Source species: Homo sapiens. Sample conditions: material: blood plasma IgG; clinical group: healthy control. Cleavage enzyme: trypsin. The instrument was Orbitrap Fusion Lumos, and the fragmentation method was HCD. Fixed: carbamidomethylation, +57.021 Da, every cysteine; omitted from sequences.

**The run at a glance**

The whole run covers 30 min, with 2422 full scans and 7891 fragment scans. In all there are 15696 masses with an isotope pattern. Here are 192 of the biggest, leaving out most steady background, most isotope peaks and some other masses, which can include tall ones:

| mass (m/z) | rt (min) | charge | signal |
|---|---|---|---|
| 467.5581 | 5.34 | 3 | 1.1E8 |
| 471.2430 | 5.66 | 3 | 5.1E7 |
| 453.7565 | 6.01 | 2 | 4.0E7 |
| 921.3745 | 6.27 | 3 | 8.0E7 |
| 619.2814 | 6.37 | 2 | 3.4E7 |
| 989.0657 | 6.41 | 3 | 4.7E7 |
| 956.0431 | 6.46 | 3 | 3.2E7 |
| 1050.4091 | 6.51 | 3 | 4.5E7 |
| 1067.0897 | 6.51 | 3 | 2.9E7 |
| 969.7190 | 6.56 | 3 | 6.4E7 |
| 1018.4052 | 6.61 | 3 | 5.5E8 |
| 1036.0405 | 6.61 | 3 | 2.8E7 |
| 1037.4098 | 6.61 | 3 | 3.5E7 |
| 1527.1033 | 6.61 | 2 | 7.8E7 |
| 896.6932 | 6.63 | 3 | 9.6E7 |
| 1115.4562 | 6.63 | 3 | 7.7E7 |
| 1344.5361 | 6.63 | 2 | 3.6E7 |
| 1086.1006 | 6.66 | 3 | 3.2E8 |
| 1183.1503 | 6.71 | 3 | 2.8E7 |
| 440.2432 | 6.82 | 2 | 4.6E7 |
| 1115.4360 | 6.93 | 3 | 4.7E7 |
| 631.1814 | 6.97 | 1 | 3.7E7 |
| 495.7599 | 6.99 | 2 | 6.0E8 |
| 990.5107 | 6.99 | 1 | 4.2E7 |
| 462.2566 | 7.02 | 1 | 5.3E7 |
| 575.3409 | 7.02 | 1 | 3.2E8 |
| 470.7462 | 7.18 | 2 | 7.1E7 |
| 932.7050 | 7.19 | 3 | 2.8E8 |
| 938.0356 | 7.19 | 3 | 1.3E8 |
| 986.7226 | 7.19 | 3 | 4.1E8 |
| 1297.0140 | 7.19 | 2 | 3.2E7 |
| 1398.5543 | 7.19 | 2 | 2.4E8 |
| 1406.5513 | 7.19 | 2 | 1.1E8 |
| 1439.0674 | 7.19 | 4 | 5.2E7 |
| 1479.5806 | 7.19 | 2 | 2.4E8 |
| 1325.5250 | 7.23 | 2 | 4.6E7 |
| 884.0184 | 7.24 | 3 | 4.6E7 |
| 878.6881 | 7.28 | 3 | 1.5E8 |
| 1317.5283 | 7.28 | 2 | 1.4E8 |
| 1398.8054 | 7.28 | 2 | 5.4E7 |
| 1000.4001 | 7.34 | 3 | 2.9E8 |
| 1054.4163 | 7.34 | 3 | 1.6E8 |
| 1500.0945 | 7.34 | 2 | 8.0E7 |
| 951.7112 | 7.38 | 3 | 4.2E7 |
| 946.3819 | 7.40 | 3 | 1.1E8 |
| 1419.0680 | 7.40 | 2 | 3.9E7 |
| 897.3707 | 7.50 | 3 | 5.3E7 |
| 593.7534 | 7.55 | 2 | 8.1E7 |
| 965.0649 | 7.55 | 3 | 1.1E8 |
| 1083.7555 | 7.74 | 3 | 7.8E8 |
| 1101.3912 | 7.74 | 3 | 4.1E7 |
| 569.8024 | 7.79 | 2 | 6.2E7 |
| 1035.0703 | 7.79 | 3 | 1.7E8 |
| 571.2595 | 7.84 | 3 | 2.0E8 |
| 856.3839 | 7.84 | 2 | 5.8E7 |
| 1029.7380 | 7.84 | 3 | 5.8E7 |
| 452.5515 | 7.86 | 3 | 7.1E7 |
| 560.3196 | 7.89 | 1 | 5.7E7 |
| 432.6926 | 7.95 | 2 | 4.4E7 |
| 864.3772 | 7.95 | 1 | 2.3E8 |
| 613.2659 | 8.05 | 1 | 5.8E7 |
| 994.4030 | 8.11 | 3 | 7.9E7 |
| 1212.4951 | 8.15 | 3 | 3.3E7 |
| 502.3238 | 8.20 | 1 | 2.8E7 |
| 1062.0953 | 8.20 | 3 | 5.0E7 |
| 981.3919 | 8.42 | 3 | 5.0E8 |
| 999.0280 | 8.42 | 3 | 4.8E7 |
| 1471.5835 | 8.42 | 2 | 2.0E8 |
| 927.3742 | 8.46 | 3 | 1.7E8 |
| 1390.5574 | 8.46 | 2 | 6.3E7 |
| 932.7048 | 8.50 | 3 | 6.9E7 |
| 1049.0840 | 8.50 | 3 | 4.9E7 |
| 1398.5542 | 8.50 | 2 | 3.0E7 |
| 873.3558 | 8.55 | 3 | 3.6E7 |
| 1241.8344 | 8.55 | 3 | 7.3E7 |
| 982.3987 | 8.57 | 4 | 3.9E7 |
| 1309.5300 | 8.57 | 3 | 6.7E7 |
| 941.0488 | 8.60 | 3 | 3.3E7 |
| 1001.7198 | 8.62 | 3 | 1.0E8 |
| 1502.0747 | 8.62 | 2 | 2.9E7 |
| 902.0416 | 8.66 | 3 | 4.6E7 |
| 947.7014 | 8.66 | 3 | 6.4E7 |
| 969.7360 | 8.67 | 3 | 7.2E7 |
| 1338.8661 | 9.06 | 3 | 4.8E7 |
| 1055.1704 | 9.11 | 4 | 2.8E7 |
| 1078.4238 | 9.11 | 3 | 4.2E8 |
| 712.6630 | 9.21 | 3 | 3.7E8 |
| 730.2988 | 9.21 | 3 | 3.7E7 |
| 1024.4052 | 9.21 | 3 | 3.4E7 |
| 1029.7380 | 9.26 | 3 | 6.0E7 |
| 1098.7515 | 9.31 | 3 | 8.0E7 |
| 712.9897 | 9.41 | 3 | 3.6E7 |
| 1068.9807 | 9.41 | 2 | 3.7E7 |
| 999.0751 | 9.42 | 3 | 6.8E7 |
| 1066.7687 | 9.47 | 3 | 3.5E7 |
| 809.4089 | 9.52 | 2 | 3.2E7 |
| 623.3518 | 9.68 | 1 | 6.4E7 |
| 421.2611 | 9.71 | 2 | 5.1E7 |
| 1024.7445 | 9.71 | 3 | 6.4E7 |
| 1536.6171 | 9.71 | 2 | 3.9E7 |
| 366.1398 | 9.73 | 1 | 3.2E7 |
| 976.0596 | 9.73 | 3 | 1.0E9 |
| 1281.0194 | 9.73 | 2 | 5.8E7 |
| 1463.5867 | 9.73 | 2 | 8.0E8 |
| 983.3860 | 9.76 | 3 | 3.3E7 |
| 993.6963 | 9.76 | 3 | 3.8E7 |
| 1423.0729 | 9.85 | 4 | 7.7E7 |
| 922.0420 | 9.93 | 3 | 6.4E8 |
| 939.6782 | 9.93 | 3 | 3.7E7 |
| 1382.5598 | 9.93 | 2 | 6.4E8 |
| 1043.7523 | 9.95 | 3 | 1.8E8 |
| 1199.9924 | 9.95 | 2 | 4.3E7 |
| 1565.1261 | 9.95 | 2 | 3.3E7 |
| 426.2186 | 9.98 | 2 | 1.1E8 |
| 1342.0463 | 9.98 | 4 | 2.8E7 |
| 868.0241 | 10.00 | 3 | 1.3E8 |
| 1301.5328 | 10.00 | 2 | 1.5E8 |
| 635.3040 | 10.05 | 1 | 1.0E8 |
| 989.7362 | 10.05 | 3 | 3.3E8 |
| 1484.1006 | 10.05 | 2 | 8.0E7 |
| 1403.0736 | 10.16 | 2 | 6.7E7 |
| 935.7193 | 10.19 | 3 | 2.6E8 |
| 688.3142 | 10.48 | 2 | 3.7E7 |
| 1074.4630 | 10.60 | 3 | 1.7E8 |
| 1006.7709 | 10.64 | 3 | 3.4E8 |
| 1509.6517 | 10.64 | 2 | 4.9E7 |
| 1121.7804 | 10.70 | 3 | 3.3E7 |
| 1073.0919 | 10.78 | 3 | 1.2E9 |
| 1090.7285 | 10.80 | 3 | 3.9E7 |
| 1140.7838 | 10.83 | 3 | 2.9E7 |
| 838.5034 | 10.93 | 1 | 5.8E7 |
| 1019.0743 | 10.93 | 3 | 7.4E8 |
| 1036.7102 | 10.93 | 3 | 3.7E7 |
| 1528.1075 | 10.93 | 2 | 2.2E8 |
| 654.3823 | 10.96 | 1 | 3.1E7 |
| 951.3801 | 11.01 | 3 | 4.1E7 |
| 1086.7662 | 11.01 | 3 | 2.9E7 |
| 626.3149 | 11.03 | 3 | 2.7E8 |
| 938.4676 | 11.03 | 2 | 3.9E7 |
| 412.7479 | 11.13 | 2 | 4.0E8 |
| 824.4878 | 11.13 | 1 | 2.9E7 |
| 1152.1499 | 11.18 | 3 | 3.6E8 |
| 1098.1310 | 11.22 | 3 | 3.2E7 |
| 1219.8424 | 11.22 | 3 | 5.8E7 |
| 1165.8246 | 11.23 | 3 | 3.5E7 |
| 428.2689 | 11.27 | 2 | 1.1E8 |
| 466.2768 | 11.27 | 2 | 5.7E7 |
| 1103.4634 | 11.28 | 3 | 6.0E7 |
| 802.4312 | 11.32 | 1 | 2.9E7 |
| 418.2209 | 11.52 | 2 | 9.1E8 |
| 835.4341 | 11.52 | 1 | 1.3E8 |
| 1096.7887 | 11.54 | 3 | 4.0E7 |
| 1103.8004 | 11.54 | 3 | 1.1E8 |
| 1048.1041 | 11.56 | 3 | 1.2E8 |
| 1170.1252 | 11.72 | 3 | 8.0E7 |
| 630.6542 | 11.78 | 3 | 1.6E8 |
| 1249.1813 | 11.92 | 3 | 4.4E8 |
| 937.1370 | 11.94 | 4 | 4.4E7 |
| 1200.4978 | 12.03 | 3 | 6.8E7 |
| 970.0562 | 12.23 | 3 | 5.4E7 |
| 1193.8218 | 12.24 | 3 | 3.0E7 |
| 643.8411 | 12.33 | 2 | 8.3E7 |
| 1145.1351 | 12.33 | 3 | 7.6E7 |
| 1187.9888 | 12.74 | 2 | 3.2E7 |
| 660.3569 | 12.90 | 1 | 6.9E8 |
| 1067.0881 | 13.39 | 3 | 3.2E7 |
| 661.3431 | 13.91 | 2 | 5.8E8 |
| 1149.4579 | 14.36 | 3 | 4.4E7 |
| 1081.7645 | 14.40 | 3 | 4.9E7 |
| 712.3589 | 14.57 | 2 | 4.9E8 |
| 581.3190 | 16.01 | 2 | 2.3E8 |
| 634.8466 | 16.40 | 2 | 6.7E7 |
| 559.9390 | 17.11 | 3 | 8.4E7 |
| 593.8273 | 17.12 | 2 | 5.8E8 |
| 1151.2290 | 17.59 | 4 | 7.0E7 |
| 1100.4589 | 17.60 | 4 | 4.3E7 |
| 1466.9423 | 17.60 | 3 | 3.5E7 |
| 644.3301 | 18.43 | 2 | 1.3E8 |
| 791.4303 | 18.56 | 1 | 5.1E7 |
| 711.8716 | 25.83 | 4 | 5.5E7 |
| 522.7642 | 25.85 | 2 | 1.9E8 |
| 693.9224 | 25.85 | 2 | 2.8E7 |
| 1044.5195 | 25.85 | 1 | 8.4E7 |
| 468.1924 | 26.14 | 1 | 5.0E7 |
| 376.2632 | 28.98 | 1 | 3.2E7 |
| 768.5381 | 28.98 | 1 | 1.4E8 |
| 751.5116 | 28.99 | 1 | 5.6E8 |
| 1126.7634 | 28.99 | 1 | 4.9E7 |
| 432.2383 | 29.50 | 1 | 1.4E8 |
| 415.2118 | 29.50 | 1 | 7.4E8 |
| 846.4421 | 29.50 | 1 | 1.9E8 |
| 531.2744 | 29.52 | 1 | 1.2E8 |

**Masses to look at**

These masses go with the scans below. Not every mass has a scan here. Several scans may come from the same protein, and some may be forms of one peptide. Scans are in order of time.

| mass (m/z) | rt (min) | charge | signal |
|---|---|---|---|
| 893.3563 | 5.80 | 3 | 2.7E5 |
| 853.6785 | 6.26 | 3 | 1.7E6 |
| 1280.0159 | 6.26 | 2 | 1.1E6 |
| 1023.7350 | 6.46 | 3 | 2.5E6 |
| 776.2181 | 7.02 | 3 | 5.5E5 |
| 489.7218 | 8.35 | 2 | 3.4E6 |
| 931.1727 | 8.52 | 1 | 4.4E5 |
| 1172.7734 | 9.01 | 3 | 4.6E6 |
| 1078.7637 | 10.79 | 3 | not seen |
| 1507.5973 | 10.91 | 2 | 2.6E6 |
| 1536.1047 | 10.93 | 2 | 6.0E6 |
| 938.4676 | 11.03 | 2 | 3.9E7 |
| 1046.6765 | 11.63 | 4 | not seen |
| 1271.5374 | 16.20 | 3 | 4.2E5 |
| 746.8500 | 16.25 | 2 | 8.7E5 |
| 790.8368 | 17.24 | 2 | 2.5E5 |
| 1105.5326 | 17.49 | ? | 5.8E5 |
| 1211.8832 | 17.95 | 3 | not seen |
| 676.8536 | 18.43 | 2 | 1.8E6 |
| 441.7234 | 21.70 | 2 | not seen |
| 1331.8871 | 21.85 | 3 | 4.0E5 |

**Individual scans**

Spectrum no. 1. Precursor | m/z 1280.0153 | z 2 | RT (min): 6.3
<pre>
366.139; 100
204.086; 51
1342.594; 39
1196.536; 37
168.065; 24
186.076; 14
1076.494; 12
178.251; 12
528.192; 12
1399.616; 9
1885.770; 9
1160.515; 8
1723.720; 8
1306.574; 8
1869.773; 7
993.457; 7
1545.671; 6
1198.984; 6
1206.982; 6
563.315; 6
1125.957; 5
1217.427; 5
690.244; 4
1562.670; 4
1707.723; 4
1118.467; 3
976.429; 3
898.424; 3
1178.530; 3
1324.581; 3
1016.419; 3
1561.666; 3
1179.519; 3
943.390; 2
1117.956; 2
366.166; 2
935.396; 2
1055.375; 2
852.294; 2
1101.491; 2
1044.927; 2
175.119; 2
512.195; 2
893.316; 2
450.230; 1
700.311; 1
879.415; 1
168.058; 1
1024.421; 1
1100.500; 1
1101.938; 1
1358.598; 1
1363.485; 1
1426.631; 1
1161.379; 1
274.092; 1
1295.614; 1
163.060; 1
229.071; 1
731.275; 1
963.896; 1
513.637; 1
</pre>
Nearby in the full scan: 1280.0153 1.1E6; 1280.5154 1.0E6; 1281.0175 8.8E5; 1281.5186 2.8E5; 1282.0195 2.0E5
Top hit: N[Glycan:HexNAc3Hex5Fuc1]NSDISSTR, 0.90
From: Immunoglobulin heavy constant mu (IGHM, P01871)
Ions assigned:
366.139 ox HexHexNAc
204.086 ox HexNAc
1342.594 Y1+Fuc
1196.536 Y1
168.065 ox HexNAc-2H2O
186.076 ox HexNAc-H2O
528.192 ox Hex2HexNAc
1399.616 Y2
1885.770 Y5
1723.720 Y4
993.457 Y0
1545.671 Y2+Fuc
563.315 y5
1562.670 Y3 13C
1561.666 Y3
943.390 Y5++
175.119 y1
512.195 ox HexHexNAcFuc
450.230 y4
700.311 Y2++
879.415 y8

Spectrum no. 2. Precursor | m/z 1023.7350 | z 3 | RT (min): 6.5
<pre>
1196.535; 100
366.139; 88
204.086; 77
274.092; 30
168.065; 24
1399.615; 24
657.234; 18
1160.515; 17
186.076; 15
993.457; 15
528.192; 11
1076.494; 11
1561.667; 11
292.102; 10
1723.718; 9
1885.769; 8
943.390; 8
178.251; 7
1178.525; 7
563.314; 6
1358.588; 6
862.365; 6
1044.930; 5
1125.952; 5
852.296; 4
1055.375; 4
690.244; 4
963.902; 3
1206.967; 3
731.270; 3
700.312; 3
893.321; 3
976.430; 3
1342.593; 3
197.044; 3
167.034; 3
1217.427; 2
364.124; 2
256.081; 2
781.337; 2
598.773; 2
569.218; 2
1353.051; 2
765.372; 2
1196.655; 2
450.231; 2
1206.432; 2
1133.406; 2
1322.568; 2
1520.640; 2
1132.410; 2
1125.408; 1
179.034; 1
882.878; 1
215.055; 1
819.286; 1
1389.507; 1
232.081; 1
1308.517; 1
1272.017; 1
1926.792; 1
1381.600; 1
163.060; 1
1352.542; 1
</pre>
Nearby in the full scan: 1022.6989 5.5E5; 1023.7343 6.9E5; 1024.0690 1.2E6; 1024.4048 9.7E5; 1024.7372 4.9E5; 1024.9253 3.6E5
Top hit: NNSDISSTR, glycosylated (about 2076 Da of glycan, composition uncertain), 0.90
From: Immunoglobulin heavy constant mu (IGHM, P01871)
Ions assigned:
1196.535 Y1
366.139 ox HexHexNAc
204.086 ox HexNAc
274.092 ox NeuAc-H2O
168.065 ox HexNAc-2H2O
1399.615 Y2
657.234 ox HexHexNAcNeuAc
186.076 ox HexNAc-H2O
993.457 Y0
528.192 ox Hex2HexNAc
1561.667 Y3
292.102 ox NeuAc
1723.718 Y4
1885.769 Y5
943.390 Y5++
563.314 y5
862.365 Y4++
700.312 Y2++
781.337 Y3++
598.773 Y1++
765.372 y7
450.231 y4

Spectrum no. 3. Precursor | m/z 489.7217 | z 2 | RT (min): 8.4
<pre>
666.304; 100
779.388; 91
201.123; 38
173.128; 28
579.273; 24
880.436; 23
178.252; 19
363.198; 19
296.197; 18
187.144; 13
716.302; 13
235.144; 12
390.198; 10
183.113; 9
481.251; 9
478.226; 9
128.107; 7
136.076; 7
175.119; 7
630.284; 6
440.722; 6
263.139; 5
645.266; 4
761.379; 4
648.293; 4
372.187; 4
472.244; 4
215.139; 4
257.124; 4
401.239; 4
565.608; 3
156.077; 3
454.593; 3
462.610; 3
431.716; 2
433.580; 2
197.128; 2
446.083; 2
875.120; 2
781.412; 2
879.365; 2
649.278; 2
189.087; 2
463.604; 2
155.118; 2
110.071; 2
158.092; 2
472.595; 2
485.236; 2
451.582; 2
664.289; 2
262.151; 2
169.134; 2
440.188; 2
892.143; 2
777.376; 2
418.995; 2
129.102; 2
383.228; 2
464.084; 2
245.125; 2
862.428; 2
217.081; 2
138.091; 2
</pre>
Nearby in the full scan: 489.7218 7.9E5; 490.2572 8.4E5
Top hit: VYACEVTH, 0.90
From: Immunoglobulin kappa light chain (P0DOX7) (or a close relative)
Ions assigned:
716.302 y6
235.144 a2
136.076 imm. Y
263.139 b2
645.266 y5
257.124 y2
156.077 y1
879.365 y7
110.071 imm. H
485.236 y4
440.188 y7++

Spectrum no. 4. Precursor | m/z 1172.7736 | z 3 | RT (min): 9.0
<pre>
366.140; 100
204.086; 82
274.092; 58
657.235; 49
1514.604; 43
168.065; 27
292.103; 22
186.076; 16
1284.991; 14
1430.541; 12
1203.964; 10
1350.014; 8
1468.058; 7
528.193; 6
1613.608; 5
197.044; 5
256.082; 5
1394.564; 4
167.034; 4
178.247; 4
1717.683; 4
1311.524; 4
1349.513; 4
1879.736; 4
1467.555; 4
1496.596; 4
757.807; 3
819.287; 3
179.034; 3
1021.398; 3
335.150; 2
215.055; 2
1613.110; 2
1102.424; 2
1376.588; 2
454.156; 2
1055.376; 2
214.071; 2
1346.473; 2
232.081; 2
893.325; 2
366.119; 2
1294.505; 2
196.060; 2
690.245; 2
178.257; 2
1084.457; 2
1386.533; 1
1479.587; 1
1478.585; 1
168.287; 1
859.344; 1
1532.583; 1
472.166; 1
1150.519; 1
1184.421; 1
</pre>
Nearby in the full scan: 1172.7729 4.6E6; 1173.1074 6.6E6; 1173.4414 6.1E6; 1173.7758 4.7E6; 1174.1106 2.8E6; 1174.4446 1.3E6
Top hit: no reliable match

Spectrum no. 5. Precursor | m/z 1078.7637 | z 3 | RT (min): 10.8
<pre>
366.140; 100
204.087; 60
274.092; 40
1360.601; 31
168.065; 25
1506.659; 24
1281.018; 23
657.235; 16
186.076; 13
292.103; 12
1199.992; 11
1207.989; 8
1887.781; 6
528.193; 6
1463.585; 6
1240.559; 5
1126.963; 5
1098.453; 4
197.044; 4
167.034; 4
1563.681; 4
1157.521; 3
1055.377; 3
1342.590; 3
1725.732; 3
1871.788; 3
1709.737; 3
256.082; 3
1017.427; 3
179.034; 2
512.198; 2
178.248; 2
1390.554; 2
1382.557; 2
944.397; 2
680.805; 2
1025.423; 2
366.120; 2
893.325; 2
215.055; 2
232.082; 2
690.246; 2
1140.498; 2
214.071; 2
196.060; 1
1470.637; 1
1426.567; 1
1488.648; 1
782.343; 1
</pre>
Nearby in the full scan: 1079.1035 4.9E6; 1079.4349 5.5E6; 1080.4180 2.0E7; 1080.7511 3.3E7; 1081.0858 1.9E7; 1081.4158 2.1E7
Top hit: no reliable match

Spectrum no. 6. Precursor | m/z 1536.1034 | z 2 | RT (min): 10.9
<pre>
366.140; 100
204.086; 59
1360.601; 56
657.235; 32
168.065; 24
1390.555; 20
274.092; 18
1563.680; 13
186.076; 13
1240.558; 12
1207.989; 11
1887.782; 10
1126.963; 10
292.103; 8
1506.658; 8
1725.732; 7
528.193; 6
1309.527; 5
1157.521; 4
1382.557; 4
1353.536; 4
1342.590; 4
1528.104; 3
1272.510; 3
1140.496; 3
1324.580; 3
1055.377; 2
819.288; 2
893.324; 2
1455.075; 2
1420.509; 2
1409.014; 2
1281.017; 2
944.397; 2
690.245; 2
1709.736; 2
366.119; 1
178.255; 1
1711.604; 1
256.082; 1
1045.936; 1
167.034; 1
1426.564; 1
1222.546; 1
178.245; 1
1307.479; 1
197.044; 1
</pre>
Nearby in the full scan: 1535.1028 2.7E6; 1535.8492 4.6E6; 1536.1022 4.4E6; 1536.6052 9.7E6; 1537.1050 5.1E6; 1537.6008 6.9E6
Top hit: not identified

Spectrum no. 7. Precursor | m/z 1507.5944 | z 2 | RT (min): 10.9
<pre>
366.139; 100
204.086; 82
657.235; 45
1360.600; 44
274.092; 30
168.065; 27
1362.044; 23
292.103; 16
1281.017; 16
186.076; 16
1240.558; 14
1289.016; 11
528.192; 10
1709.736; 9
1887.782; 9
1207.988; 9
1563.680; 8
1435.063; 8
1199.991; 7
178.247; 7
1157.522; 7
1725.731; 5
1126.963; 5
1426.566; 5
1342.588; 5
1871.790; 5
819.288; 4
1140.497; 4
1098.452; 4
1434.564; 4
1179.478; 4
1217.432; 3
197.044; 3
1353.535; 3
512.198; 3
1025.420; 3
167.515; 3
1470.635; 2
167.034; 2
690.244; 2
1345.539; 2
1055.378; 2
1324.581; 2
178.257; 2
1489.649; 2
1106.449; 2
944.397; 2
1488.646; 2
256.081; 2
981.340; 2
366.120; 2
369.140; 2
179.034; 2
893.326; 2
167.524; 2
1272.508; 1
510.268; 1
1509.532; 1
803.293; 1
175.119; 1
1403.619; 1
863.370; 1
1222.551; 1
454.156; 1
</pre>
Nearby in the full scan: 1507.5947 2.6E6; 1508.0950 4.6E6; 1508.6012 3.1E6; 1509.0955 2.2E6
Top hit: none found

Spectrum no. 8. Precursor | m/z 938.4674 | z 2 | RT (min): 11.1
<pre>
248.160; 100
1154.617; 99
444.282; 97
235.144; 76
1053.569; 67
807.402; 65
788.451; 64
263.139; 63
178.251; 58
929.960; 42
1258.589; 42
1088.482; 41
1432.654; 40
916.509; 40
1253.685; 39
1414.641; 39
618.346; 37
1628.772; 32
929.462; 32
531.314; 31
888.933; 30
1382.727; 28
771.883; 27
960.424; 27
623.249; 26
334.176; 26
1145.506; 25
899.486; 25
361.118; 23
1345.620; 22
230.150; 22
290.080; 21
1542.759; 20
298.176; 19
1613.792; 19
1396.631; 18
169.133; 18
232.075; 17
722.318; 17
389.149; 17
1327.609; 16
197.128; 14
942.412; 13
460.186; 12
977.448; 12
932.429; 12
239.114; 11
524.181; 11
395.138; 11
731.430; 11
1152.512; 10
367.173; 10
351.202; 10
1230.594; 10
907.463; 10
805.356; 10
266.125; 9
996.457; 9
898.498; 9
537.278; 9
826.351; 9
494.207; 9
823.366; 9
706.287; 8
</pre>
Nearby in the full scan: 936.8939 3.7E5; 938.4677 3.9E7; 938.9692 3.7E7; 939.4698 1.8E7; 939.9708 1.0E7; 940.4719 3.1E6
Against scan 3, this peptide measures about 897.49 Da heavier. Shared peaks include scan 3's b2. Shifted by that mass: that scan's y1 to 1053.569 (y10 here), y2 to 1154.617 (y11 here), y4 to 1382.727 (y13 here), y5 to 1542.759 (y14 here), y6 to 1613.792 (y15 here).
Top hit: VYACEVTHQGLSSPVTK, 0.99
From: Immunoglobulin kappa light chain (P0DOX7) (or a close relative)
Ions assigned:
248.160 y2
1154.617 y11
444.282 y4
235.144 a2
1053.569 y10
807.402 y15++
788.451 y8
263.139 b2
929.960 parent-NH3++
1258.589 b11
1088.482 b9
1432.654 b13
916.509 y9
1253.685 y12
1414.641 b13-H2O
618.346 y6
1628.772 b15
929.462 parent-H2O++
531.314 y5
888.933 y16++
1382.727 y13
771.883 y14++
960.424 b8
623.249 b5
334.176 b3
1145.506 b10
899.486 y9-NH3
361.118 int(ACE)
1345.620 b12
230.150 y2-H2O
290.080 int(CE)
1542.759 y14
298.176 int(PVT)
1613.792 y15
169.133 int(PV-CO)
232.075 int(AC)
722.318 b6
389.149 int(CEV)
1327.609 b12-H2O
197.128 int(PV)
942.412 b8-H2O
460.186 int(ACEV)
932.429 a8
239.114 int(TH)
524.181 int(YACE)
395.138 int(YAC)
731.430 y7
367.173 int(THQ)
1230.594 a11
805.356 b7-H2O
266.125 int(HQ)
898.498 y9-H2O
494.207 b4
823.366 b7

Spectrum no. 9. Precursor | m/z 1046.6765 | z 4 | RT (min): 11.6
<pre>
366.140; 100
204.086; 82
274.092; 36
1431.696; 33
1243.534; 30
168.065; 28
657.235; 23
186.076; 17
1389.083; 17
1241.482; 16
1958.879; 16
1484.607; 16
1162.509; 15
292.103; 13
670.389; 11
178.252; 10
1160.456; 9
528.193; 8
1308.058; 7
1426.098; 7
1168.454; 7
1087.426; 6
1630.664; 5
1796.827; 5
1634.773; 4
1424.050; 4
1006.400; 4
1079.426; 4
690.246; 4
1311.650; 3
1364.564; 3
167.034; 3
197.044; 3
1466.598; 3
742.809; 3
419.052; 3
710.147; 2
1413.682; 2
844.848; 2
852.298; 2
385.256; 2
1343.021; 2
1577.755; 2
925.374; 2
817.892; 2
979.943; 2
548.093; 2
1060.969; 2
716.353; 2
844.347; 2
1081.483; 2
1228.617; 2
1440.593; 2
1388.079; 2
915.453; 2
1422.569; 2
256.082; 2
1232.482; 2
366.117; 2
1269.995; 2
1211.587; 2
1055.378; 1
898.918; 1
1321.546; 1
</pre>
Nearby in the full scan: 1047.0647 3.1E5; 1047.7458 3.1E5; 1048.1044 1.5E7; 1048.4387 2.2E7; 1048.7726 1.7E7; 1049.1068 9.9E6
Top hit: ENISDPTSPLR with an N-glycan of about 2953 Da, composition not settled, taking the precursor as the M+2 isotope peak, 0.90
From: Immunoglobulin J chain (JCHAIN, P01591)
Ions assigned:
366.140 ox HexHexNAc
204.086 ox HexNAc
1431.696 Y1
168.065 ox HexNAc-2H2O
186.076 ox HexNAc-H2O
1958.879 Y4
670.389 y6
528.193 ox Hex2HexNAc
1796.827 Y3
1634.773 Y2
385.256 y3
1577.755 Y1+Fuc
817.892 Y2++
979.943 Y4++
1060.969 Y5++
716.353 Y1++
1228.617 Y0
898.918 Y3++

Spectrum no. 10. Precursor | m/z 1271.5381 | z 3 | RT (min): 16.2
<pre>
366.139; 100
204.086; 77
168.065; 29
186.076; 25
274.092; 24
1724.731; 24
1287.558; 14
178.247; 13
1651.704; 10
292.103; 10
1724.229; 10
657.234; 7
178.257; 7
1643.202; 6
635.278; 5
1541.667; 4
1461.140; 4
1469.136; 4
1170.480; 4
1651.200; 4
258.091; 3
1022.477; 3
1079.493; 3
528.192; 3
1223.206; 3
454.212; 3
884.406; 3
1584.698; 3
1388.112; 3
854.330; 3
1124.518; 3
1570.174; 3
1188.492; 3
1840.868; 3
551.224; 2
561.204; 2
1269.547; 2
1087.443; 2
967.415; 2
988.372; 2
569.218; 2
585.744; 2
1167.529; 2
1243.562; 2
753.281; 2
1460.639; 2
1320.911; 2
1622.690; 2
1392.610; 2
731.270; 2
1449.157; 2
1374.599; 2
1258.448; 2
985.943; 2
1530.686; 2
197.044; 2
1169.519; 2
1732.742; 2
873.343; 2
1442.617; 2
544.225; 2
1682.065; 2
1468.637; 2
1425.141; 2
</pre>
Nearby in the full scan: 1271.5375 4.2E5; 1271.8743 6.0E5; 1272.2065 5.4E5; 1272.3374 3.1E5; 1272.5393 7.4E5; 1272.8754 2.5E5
Top hit: YLPVNSSLLTSDCSER carrying about 1972 Da of N-glycan of unsettled composition, 0.90
From: IgGFc-binding protein (FCGBP, Q9Y6R7)
Ions assigned:
366.139 ox HexHexNAc
204.086 ox HexNAc
168.065 ox HexNAc-2H2O
186.076 ox HexNAc-H2O
1022.477 Y1++
528.192 ox Hex2HexNAc
854.330 y7
1840.868 Y0
551.224 y4
967.415 y8
1167.529 y10
753.281 y6

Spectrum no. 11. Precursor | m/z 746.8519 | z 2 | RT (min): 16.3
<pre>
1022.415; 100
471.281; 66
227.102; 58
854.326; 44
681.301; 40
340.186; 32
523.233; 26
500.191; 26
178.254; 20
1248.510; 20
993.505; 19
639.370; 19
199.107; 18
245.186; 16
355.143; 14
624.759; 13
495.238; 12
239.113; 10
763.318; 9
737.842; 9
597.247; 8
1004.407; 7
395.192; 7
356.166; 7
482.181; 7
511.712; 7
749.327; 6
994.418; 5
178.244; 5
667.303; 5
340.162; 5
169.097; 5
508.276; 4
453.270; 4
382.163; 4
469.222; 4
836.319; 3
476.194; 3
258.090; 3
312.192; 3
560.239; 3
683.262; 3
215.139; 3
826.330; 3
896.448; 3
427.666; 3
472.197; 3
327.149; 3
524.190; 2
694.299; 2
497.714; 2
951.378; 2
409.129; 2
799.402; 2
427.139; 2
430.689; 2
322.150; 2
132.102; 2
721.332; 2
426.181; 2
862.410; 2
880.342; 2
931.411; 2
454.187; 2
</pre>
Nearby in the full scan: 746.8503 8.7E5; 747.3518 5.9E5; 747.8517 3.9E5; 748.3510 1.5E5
Top hit: THTCPPCPAPELL, 0.99
From: Immunoglobulin gamma-1 heavy chain (P0DOX5) (or a close relative)
Ions assigned:
1022.415 b9
471.281 y4
227.102 int(PE)
854.326 b7
681.301 b12++
340.186 int(PEL)
523.233 int(PPCPA)
500.191 b4
1248.510 b11
993.505 y9
639.370 y6
199.107 int(PE-CO)
245.186 y2
355.143 int(CPP)
624.759 b11++
239.113 b2
737.842 parent-H2O++
597.247 b5
1004.407 b9-H2O
395.192 int(PAPE)
482.181 b4-H2O
511.712 b9++
994.418 a9
340.162 b3
169.097 int(PA)
508.276 int(PAPEL)
453.270 y4-H2O
836.319 b7-H2O
476.194 b8++
258.090 int(CP)
560.239 b10++
826.330 a7
896.448 y8
427.666 b7++
472.197 a4
694.299 b6
951.378 b8
799.402 y7
322.150 b3-H2O
132.102 y1
426.181 int(PCPA)

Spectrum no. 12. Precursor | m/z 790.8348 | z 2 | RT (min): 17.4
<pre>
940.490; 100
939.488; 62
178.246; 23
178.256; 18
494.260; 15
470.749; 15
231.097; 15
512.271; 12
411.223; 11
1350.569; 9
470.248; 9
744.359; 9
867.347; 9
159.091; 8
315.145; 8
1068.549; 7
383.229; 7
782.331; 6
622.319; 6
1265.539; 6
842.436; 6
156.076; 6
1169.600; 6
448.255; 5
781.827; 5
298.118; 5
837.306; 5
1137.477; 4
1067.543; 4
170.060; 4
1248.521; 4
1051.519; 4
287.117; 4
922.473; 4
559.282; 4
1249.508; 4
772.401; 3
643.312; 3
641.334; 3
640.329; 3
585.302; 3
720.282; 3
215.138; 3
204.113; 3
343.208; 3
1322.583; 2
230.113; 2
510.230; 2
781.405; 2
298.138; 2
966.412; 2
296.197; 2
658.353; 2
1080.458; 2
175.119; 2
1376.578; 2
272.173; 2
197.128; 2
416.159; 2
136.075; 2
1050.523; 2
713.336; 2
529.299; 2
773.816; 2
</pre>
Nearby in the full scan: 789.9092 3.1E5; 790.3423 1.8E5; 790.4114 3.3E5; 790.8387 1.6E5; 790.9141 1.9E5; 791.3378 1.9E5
Top hit: WQEGNVFSCSVMH, 0.90
From: Immunoglobulin heavy constant gamma 4 (IGHG4, P01861)
Ions assigned:
867.347 y7
159.091 imm. W
315.145 b2
782.331 parent-H2O++ 13C
156.076 y1
781.827 parent-H2O++
298.118 b2-NH3
1137.477 y10
1248.521 y11-H2O
287.117 y2
720.282 y6
966.412 y8
1080.458 y9
1376.578 y12-H2O

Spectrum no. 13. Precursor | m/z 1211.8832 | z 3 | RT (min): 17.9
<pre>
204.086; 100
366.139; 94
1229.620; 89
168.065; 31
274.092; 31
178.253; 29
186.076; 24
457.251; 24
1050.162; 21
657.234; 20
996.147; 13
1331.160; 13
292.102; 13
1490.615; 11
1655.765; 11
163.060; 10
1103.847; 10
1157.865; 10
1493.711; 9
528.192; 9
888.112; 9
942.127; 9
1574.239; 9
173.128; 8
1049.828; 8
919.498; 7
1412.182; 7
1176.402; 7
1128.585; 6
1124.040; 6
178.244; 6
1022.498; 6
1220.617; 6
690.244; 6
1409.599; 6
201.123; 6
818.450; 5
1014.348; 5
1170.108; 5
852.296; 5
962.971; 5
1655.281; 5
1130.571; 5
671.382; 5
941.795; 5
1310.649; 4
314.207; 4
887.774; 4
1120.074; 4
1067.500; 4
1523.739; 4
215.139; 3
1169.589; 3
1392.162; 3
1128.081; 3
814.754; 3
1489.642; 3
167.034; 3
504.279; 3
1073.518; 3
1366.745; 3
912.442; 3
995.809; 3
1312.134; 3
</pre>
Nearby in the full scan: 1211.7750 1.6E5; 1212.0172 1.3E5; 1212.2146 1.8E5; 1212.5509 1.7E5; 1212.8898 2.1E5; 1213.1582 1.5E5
Top hit: TVLTPATNHM[Oxidation]GNVTFTIPANR carrying about 1362 Da of N-glycan of unsettled composition, 0.90
From: Complement C3 (C3, P01024)
Ions assigned:
204.086 ox HexNAc
366.139 ox HexHexNAc
168.065 ox HexNAc-2H2O
186.076 ox HexNAc-H2O
457.251 y4
528.192 ox Hex2HexNAc
942.127 Y2+Fuc+++ 13C
173.128 a2
919.498 y8
1412.182 Y2+Fuc++
201.123 b2
818.450 y7
671.382 y6
941.795 Y2+Fuc+++
1310.649 Y1+Fuc++
314.207 b3
215.139 int(LT)

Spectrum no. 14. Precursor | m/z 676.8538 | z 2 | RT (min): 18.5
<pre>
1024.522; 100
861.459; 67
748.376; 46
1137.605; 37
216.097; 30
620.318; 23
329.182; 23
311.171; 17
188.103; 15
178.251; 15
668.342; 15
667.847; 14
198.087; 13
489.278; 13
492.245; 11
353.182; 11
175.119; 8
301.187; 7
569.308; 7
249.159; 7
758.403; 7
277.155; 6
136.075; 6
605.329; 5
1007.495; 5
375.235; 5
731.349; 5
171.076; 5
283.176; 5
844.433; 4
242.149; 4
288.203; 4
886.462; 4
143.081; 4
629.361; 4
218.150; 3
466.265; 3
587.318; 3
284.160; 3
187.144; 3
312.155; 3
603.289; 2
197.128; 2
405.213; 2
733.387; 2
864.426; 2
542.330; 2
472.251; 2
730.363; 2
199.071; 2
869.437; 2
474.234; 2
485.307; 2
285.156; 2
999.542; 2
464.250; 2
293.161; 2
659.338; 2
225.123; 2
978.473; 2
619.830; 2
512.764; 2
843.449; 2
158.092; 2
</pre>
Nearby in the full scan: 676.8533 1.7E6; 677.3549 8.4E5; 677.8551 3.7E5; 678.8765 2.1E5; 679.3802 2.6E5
Top hit: NTLYLQMNSLR, 0.99
From: Immunoglobulin heavy variable 3-23 (IGHV3-23, P01764) (or a close relative)
Ions assigned:
1024.522 y8
861.459 y7
748.376 y6
1137.605 y9
216.097 b2
620.318 y5
329.182 b3
311.171 b3-H2O
188.103 a2
668.342 parent-NH3++
667.847 parent-H2O++
198.087 b2-H2O
489.278 y4
492.245 b4
175.119 y1
301.187 a3
569.308 y9++
249.159 int(LY-CO)
277.155 int(LY)
136.075 imm. Y
605.329 b5
1007.495 y8-NH3
375.235 y3
731.349 y6-NH3
844.433 y7-NH3
242.149 int(LQ)
288.203 y2
587.318 b5-H2O
312.155 b3-NH3
603.289 y5-NH3
405.213 int(YLQ)
733.387 b6
864.426 b7
472.251 y4-NH3
730.363 y6-H2O
199.071 b2-NH3
474.234 b4-H2O
464.250 a4
978.473 b8
619.830 y10++
512.764 y8++
843.449 y7-H2O
158.092 y1-NH3

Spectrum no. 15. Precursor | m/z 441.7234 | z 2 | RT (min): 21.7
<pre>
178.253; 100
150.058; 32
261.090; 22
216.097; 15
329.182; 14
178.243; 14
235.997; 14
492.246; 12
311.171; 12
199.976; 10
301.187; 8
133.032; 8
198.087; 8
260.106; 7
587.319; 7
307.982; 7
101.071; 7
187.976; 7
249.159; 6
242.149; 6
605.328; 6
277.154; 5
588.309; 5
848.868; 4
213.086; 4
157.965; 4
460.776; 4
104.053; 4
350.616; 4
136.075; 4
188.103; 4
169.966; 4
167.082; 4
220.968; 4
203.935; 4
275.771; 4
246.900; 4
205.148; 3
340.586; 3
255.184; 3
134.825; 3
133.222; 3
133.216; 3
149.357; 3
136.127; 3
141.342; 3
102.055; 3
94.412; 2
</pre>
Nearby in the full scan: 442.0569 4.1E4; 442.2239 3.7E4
Compared with scan 14, this peptide measures about 470.26 Da lighter. Shared peaks include that scan's b2, b3, b4 and b5. Moved by the same mass: scan 14's y5 to 150.058 (y1 here).
Top hit: NTLYLQM, 0.98
From: Immunoglobulin heavy variable 3-23 (IGHV3-23, P01764) (or a close relative)
Ions assigned:
150.058 y1
261.090 y2-NH3
216.097 b2
329.182 b3
492.246 b4
311.171 b3-H2O
301.187 a3
198.087 b2-H2O
260.106 y2-H2O
587.319 b5-H2O
101.071 imm. Q
605.328 b5
104.053 imm. M
136.075 imm. Y
188.103 a2

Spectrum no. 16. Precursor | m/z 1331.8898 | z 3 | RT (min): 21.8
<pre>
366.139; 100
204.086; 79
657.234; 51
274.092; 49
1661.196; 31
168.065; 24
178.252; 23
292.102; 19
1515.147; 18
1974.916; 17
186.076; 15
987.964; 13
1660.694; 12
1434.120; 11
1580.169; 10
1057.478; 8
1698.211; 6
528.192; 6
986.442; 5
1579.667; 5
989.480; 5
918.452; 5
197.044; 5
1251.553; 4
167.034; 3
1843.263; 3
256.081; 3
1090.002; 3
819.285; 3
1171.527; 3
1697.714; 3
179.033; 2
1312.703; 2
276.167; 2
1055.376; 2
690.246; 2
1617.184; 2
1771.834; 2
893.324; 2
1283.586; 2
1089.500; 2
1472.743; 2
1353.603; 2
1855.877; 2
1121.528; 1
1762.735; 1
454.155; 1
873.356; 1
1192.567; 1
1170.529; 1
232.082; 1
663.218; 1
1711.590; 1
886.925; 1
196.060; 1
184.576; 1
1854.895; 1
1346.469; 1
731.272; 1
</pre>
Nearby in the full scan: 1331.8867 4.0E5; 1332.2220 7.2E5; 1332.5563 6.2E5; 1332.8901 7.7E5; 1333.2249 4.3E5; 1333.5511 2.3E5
Top hit: VCQDCPLLAPLNDTR with an N-glycan of about 2222 Da, composition not settled, 0.90
From: Alpha-2-HS-glycoprotein (AHSG, P02765)
Ions assigned:
366.139 ox HexHexNAc
204.086 ox HexNAc
657.234 ox HexHexNAcNeuAc
274.092 ox NeuAc-H2O
168.065 ox HexNAc-2H2O
292.102 ox NeuAc
1974.916 Y1
186.076 ox HexNAc-H2O
987.964 Y1++
1057.478 b9
528.192 ox Hex2HexNAc
986.442 b8
1251.553 Y4++
1090.002 Y2++ 13C
276.167 y2
1771.834 Y0
1089.500 Y2++
873.356 b7
1170.529 Y3++
663.218 b5

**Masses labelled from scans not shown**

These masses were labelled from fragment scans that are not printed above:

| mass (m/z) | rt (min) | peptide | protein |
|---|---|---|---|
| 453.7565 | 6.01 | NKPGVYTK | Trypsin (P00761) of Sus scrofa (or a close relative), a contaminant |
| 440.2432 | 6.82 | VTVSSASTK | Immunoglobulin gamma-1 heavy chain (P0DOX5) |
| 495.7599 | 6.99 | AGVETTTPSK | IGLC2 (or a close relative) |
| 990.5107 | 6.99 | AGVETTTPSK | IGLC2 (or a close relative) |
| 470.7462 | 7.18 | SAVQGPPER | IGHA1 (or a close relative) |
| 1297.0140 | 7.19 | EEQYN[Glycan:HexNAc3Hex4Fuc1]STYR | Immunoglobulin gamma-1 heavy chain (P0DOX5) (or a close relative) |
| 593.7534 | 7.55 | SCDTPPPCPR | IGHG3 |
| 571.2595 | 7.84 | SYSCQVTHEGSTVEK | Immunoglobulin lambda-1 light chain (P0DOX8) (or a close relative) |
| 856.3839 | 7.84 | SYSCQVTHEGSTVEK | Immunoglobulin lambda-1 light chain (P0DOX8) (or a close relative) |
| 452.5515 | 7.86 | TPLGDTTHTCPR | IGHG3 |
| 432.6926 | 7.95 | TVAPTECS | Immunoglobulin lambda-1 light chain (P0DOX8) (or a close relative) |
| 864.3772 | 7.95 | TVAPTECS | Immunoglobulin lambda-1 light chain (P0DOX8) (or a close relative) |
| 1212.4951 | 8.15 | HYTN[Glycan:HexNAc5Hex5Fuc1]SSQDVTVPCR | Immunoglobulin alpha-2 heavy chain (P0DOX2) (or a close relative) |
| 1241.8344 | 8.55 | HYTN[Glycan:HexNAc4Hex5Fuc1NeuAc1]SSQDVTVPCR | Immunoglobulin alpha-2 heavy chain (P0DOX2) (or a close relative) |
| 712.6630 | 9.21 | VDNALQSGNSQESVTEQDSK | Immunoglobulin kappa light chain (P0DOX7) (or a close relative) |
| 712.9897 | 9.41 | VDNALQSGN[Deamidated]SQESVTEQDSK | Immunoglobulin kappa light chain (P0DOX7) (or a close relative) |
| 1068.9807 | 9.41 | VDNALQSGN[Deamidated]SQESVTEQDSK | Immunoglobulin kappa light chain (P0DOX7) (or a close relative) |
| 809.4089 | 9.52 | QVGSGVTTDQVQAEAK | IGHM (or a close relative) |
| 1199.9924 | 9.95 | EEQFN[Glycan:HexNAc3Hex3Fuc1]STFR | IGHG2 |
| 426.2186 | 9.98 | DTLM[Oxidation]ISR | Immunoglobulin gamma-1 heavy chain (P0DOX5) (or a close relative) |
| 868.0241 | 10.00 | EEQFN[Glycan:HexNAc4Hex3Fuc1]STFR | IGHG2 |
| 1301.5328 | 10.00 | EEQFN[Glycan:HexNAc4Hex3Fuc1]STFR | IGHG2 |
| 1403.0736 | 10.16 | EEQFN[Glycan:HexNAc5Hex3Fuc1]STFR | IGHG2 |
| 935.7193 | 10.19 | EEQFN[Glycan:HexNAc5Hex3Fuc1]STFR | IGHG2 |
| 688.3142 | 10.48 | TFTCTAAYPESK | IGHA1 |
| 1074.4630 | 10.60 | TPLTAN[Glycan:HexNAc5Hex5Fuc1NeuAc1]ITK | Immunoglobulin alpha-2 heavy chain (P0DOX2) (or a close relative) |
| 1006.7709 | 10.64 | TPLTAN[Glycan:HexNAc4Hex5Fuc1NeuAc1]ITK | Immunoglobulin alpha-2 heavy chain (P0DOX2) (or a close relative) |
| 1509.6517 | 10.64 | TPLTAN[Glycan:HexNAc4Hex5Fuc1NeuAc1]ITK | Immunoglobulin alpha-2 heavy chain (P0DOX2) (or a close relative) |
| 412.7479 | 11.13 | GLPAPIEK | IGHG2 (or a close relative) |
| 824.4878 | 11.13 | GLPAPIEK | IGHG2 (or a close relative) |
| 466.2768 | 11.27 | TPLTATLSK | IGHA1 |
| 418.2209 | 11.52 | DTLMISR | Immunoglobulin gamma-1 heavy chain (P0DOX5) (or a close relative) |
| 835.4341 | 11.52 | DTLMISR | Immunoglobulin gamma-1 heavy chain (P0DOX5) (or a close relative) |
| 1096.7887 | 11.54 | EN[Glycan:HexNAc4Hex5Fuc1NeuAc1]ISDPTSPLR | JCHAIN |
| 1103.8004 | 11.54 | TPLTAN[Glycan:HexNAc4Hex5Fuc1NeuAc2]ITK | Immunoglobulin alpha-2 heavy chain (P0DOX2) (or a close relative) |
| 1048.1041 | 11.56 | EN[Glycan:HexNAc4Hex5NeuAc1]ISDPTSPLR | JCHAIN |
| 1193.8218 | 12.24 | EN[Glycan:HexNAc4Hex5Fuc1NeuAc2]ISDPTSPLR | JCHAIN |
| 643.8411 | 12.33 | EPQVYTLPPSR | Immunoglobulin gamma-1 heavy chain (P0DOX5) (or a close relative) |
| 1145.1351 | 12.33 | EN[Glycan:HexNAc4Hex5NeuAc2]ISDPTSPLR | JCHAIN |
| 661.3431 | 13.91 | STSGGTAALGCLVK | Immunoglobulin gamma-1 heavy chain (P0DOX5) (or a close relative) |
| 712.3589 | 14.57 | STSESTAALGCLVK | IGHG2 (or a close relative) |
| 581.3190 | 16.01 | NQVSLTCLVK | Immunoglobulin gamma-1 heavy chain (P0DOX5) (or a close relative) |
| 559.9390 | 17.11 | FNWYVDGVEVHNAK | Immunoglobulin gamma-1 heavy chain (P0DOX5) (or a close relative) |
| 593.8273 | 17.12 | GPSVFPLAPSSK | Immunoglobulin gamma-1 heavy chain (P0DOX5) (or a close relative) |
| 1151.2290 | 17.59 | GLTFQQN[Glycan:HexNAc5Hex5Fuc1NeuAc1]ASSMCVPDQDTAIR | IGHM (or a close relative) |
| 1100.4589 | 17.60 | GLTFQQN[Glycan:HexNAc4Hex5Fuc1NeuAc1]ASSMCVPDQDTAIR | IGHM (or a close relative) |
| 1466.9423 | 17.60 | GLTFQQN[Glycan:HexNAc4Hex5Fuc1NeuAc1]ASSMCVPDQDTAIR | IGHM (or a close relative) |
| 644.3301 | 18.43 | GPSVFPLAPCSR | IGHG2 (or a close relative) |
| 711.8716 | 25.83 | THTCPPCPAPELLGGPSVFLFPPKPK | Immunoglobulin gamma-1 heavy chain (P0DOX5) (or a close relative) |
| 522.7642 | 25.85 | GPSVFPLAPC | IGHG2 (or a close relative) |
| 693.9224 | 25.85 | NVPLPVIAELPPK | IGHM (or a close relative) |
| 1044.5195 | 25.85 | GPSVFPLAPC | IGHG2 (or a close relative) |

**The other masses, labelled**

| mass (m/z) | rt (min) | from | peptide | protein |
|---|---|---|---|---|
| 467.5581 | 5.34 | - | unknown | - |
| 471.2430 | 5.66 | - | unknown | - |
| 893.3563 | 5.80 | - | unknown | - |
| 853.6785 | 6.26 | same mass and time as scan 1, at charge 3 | N[Glycan:HexNAc3Hex5Fuc1]NSDISSTR | IGHM |
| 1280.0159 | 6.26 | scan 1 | N[Glycan:HexNAc3Hex5Fuc1]NSDISSTR | IGHM |
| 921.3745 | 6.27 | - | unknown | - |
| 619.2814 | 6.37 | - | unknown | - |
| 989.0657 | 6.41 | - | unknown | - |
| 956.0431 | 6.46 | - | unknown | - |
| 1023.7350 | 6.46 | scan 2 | NNSDISSTR plus an N-glycan near 2076 Da; its composition is open | IGHM |
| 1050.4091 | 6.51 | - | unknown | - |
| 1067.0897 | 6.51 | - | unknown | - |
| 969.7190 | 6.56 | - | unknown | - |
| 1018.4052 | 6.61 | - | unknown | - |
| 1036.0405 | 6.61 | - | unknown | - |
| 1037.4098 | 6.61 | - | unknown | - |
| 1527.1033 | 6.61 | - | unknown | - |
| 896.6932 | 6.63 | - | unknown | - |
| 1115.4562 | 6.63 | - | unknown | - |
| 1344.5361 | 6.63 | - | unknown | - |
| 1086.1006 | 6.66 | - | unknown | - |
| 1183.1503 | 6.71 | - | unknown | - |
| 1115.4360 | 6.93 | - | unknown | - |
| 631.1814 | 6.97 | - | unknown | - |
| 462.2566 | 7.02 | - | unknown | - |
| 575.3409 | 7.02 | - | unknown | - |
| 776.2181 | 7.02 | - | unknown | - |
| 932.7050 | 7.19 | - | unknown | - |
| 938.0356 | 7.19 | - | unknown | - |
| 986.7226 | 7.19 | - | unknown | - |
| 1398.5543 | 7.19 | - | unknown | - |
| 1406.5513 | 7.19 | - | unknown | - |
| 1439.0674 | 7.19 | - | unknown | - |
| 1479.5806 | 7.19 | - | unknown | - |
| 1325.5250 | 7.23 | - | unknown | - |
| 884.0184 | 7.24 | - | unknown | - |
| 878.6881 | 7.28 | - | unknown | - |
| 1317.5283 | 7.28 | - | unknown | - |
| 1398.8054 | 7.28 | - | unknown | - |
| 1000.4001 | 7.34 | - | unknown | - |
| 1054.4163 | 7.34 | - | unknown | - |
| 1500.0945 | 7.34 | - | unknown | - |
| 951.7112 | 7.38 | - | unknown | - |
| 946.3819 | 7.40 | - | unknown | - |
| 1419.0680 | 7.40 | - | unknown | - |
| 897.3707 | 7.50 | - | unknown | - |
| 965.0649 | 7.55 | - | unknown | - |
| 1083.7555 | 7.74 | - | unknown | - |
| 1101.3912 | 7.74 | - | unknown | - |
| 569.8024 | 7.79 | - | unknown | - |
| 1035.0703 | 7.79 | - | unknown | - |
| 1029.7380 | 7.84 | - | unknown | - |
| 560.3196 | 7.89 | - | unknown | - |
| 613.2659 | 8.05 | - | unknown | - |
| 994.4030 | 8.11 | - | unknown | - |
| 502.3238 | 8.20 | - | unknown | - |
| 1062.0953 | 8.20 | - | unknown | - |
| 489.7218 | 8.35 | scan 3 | VYACEVTH | Immunoglobulin kappa light chain (P0DOX7) (or a close relative) |
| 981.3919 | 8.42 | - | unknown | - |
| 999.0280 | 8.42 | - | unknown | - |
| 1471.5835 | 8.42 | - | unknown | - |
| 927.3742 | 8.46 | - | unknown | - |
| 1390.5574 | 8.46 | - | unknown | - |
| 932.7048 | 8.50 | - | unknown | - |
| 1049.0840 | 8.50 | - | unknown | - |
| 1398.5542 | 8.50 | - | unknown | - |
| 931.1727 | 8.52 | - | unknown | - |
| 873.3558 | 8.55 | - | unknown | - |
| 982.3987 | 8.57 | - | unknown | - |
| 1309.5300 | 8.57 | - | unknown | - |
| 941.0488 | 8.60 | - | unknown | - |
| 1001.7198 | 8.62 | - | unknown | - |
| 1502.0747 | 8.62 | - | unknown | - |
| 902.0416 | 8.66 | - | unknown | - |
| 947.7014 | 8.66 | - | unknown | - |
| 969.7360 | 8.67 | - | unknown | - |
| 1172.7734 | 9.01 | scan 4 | unknown | - |
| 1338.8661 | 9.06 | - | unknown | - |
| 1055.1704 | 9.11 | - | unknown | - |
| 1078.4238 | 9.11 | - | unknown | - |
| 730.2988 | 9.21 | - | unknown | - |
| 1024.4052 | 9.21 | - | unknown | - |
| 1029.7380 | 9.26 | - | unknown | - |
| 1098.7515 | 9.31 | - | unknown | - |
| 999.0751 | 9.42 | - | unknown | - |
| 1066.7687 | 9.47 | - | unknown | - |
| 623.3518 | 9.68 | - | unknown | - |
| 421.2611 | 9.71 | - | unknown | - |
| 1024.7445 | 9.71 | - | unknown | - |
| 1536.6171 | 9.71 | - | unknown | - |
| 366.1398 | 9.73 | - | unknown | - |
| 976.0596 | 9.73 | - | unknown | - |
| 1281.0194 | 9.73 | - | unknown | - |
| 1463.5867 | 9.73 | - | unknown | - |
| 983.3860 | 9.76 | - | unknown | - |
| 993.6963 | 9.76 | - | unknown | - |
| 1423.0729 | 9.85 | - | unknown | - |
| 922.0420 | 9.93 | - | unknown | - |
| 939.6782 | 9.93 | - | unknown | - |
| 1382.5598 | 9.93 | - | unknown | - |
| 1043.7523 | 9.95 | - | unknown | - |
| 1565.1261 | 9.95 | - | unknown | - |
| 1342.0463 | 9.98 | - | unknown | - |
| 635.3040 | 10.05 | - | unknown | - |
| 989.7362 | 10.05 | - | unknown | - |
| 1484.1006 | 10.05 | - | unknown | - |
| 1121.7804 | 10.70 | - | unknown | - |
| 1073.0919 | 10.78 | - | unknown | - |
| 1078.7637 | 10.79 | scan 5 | unknown | - |
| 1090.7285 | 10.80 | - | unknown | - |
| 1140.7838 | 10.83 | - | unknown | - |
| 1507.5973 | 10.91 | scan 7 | unknown | - |
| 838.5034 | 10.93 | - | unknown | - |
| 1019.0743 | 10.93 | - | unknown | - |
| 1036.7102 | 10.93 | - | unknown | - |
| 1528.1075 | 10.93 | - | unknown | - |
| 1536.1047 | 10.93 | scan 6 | unknown | - |
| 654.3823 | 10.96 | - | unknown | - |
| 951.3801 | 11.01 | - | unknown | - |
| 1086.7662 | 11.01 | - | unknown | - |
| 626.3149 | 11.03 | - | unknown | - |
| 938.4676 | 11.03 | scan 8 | VYACEVTHQGLSSPVTK | Immunoglobulin kappa light chain (P0DOX7) (or a close relative) |
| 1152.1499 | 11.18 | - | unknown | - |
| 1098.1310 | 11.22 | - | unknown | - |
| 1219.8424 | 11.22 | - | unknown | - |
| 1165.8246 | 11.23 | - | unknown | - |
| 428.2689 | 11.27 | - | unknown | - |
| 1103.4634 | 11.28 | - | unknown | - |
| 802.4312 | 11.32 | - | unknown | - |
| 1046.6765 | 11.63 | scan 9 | ENISDPTSPLR plus an N-glycan near 2953 Da; its composition is open, taking the precursor as the M+2 isotope peak | JCHAIN |
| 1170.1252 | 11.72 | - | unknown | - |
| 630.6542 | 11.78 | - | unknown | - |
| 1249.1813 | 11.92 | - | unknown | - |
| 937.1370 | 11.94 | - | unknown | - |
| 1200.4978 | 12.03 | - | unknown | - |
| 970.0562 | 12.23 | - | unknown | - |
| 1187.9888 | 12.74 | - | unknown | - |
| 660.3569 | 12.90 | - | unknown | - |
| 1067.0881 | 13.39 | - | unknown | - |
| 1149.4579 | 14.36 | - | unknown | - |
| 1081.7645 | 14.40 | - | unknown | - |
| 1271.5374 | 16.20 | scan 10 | YLPVNSSLLTSDCSER, glycosylated (about 1972 Da of glycan, composition uncertain) | FCGBP |
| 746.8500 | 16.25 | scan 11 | THTCPPCPAPELL | Immunoglobulin gamma-1 heavy chain (P0DOX5) (or a close relative) |
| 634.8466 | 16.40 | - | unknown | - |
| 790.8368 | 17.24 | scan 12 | WQEGNVFSCSVMH | IGHG4 |
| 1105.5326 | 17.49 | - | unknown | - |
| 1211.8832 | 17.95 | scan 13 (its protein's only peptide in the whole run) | TVLTPATNHM[Oxidation]GNVTFTIPANR plus an N-glycan near 1362 Da; its composition is open | C3 (rests on one peptide) |
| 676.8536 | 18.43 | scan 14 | NTLYLQMNSLR | IGHV3-23 (or a close relative) |
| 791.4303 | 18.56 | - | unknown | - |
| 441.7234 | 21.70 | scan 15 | NTLYLQM | IGHV3-23 (or a close relative) |
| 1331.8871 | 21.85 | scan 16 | VCQDCPLLAPLNDTR carrying about 2222 Da of N-glycan of unsettled composition | AHSG |
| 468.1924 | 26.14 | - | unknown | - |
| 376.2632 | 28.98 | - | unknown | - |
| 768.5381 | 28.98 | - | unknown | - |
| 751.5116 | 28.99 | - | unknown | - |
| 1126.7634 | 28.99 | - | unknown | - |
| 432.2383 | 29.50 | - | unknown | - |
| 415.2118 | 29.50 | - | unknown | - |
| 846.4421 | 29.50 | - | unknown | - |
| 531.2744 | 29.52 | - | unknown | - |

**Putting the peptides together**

- Scans 3 and 8: 2 peptides of Immunoglobulin kappa light chain (P0DOX7). These scans cover residues 191-207 of its 214 residues. Each could also come from a close relative.
- Scans 14 and 15: 2 peptides of Immunoglobulin heavy variable 3-23 (IGHV3-23, P01764). These scans cover residues 96-106 of its 117 residues. Each could also come from a close relative.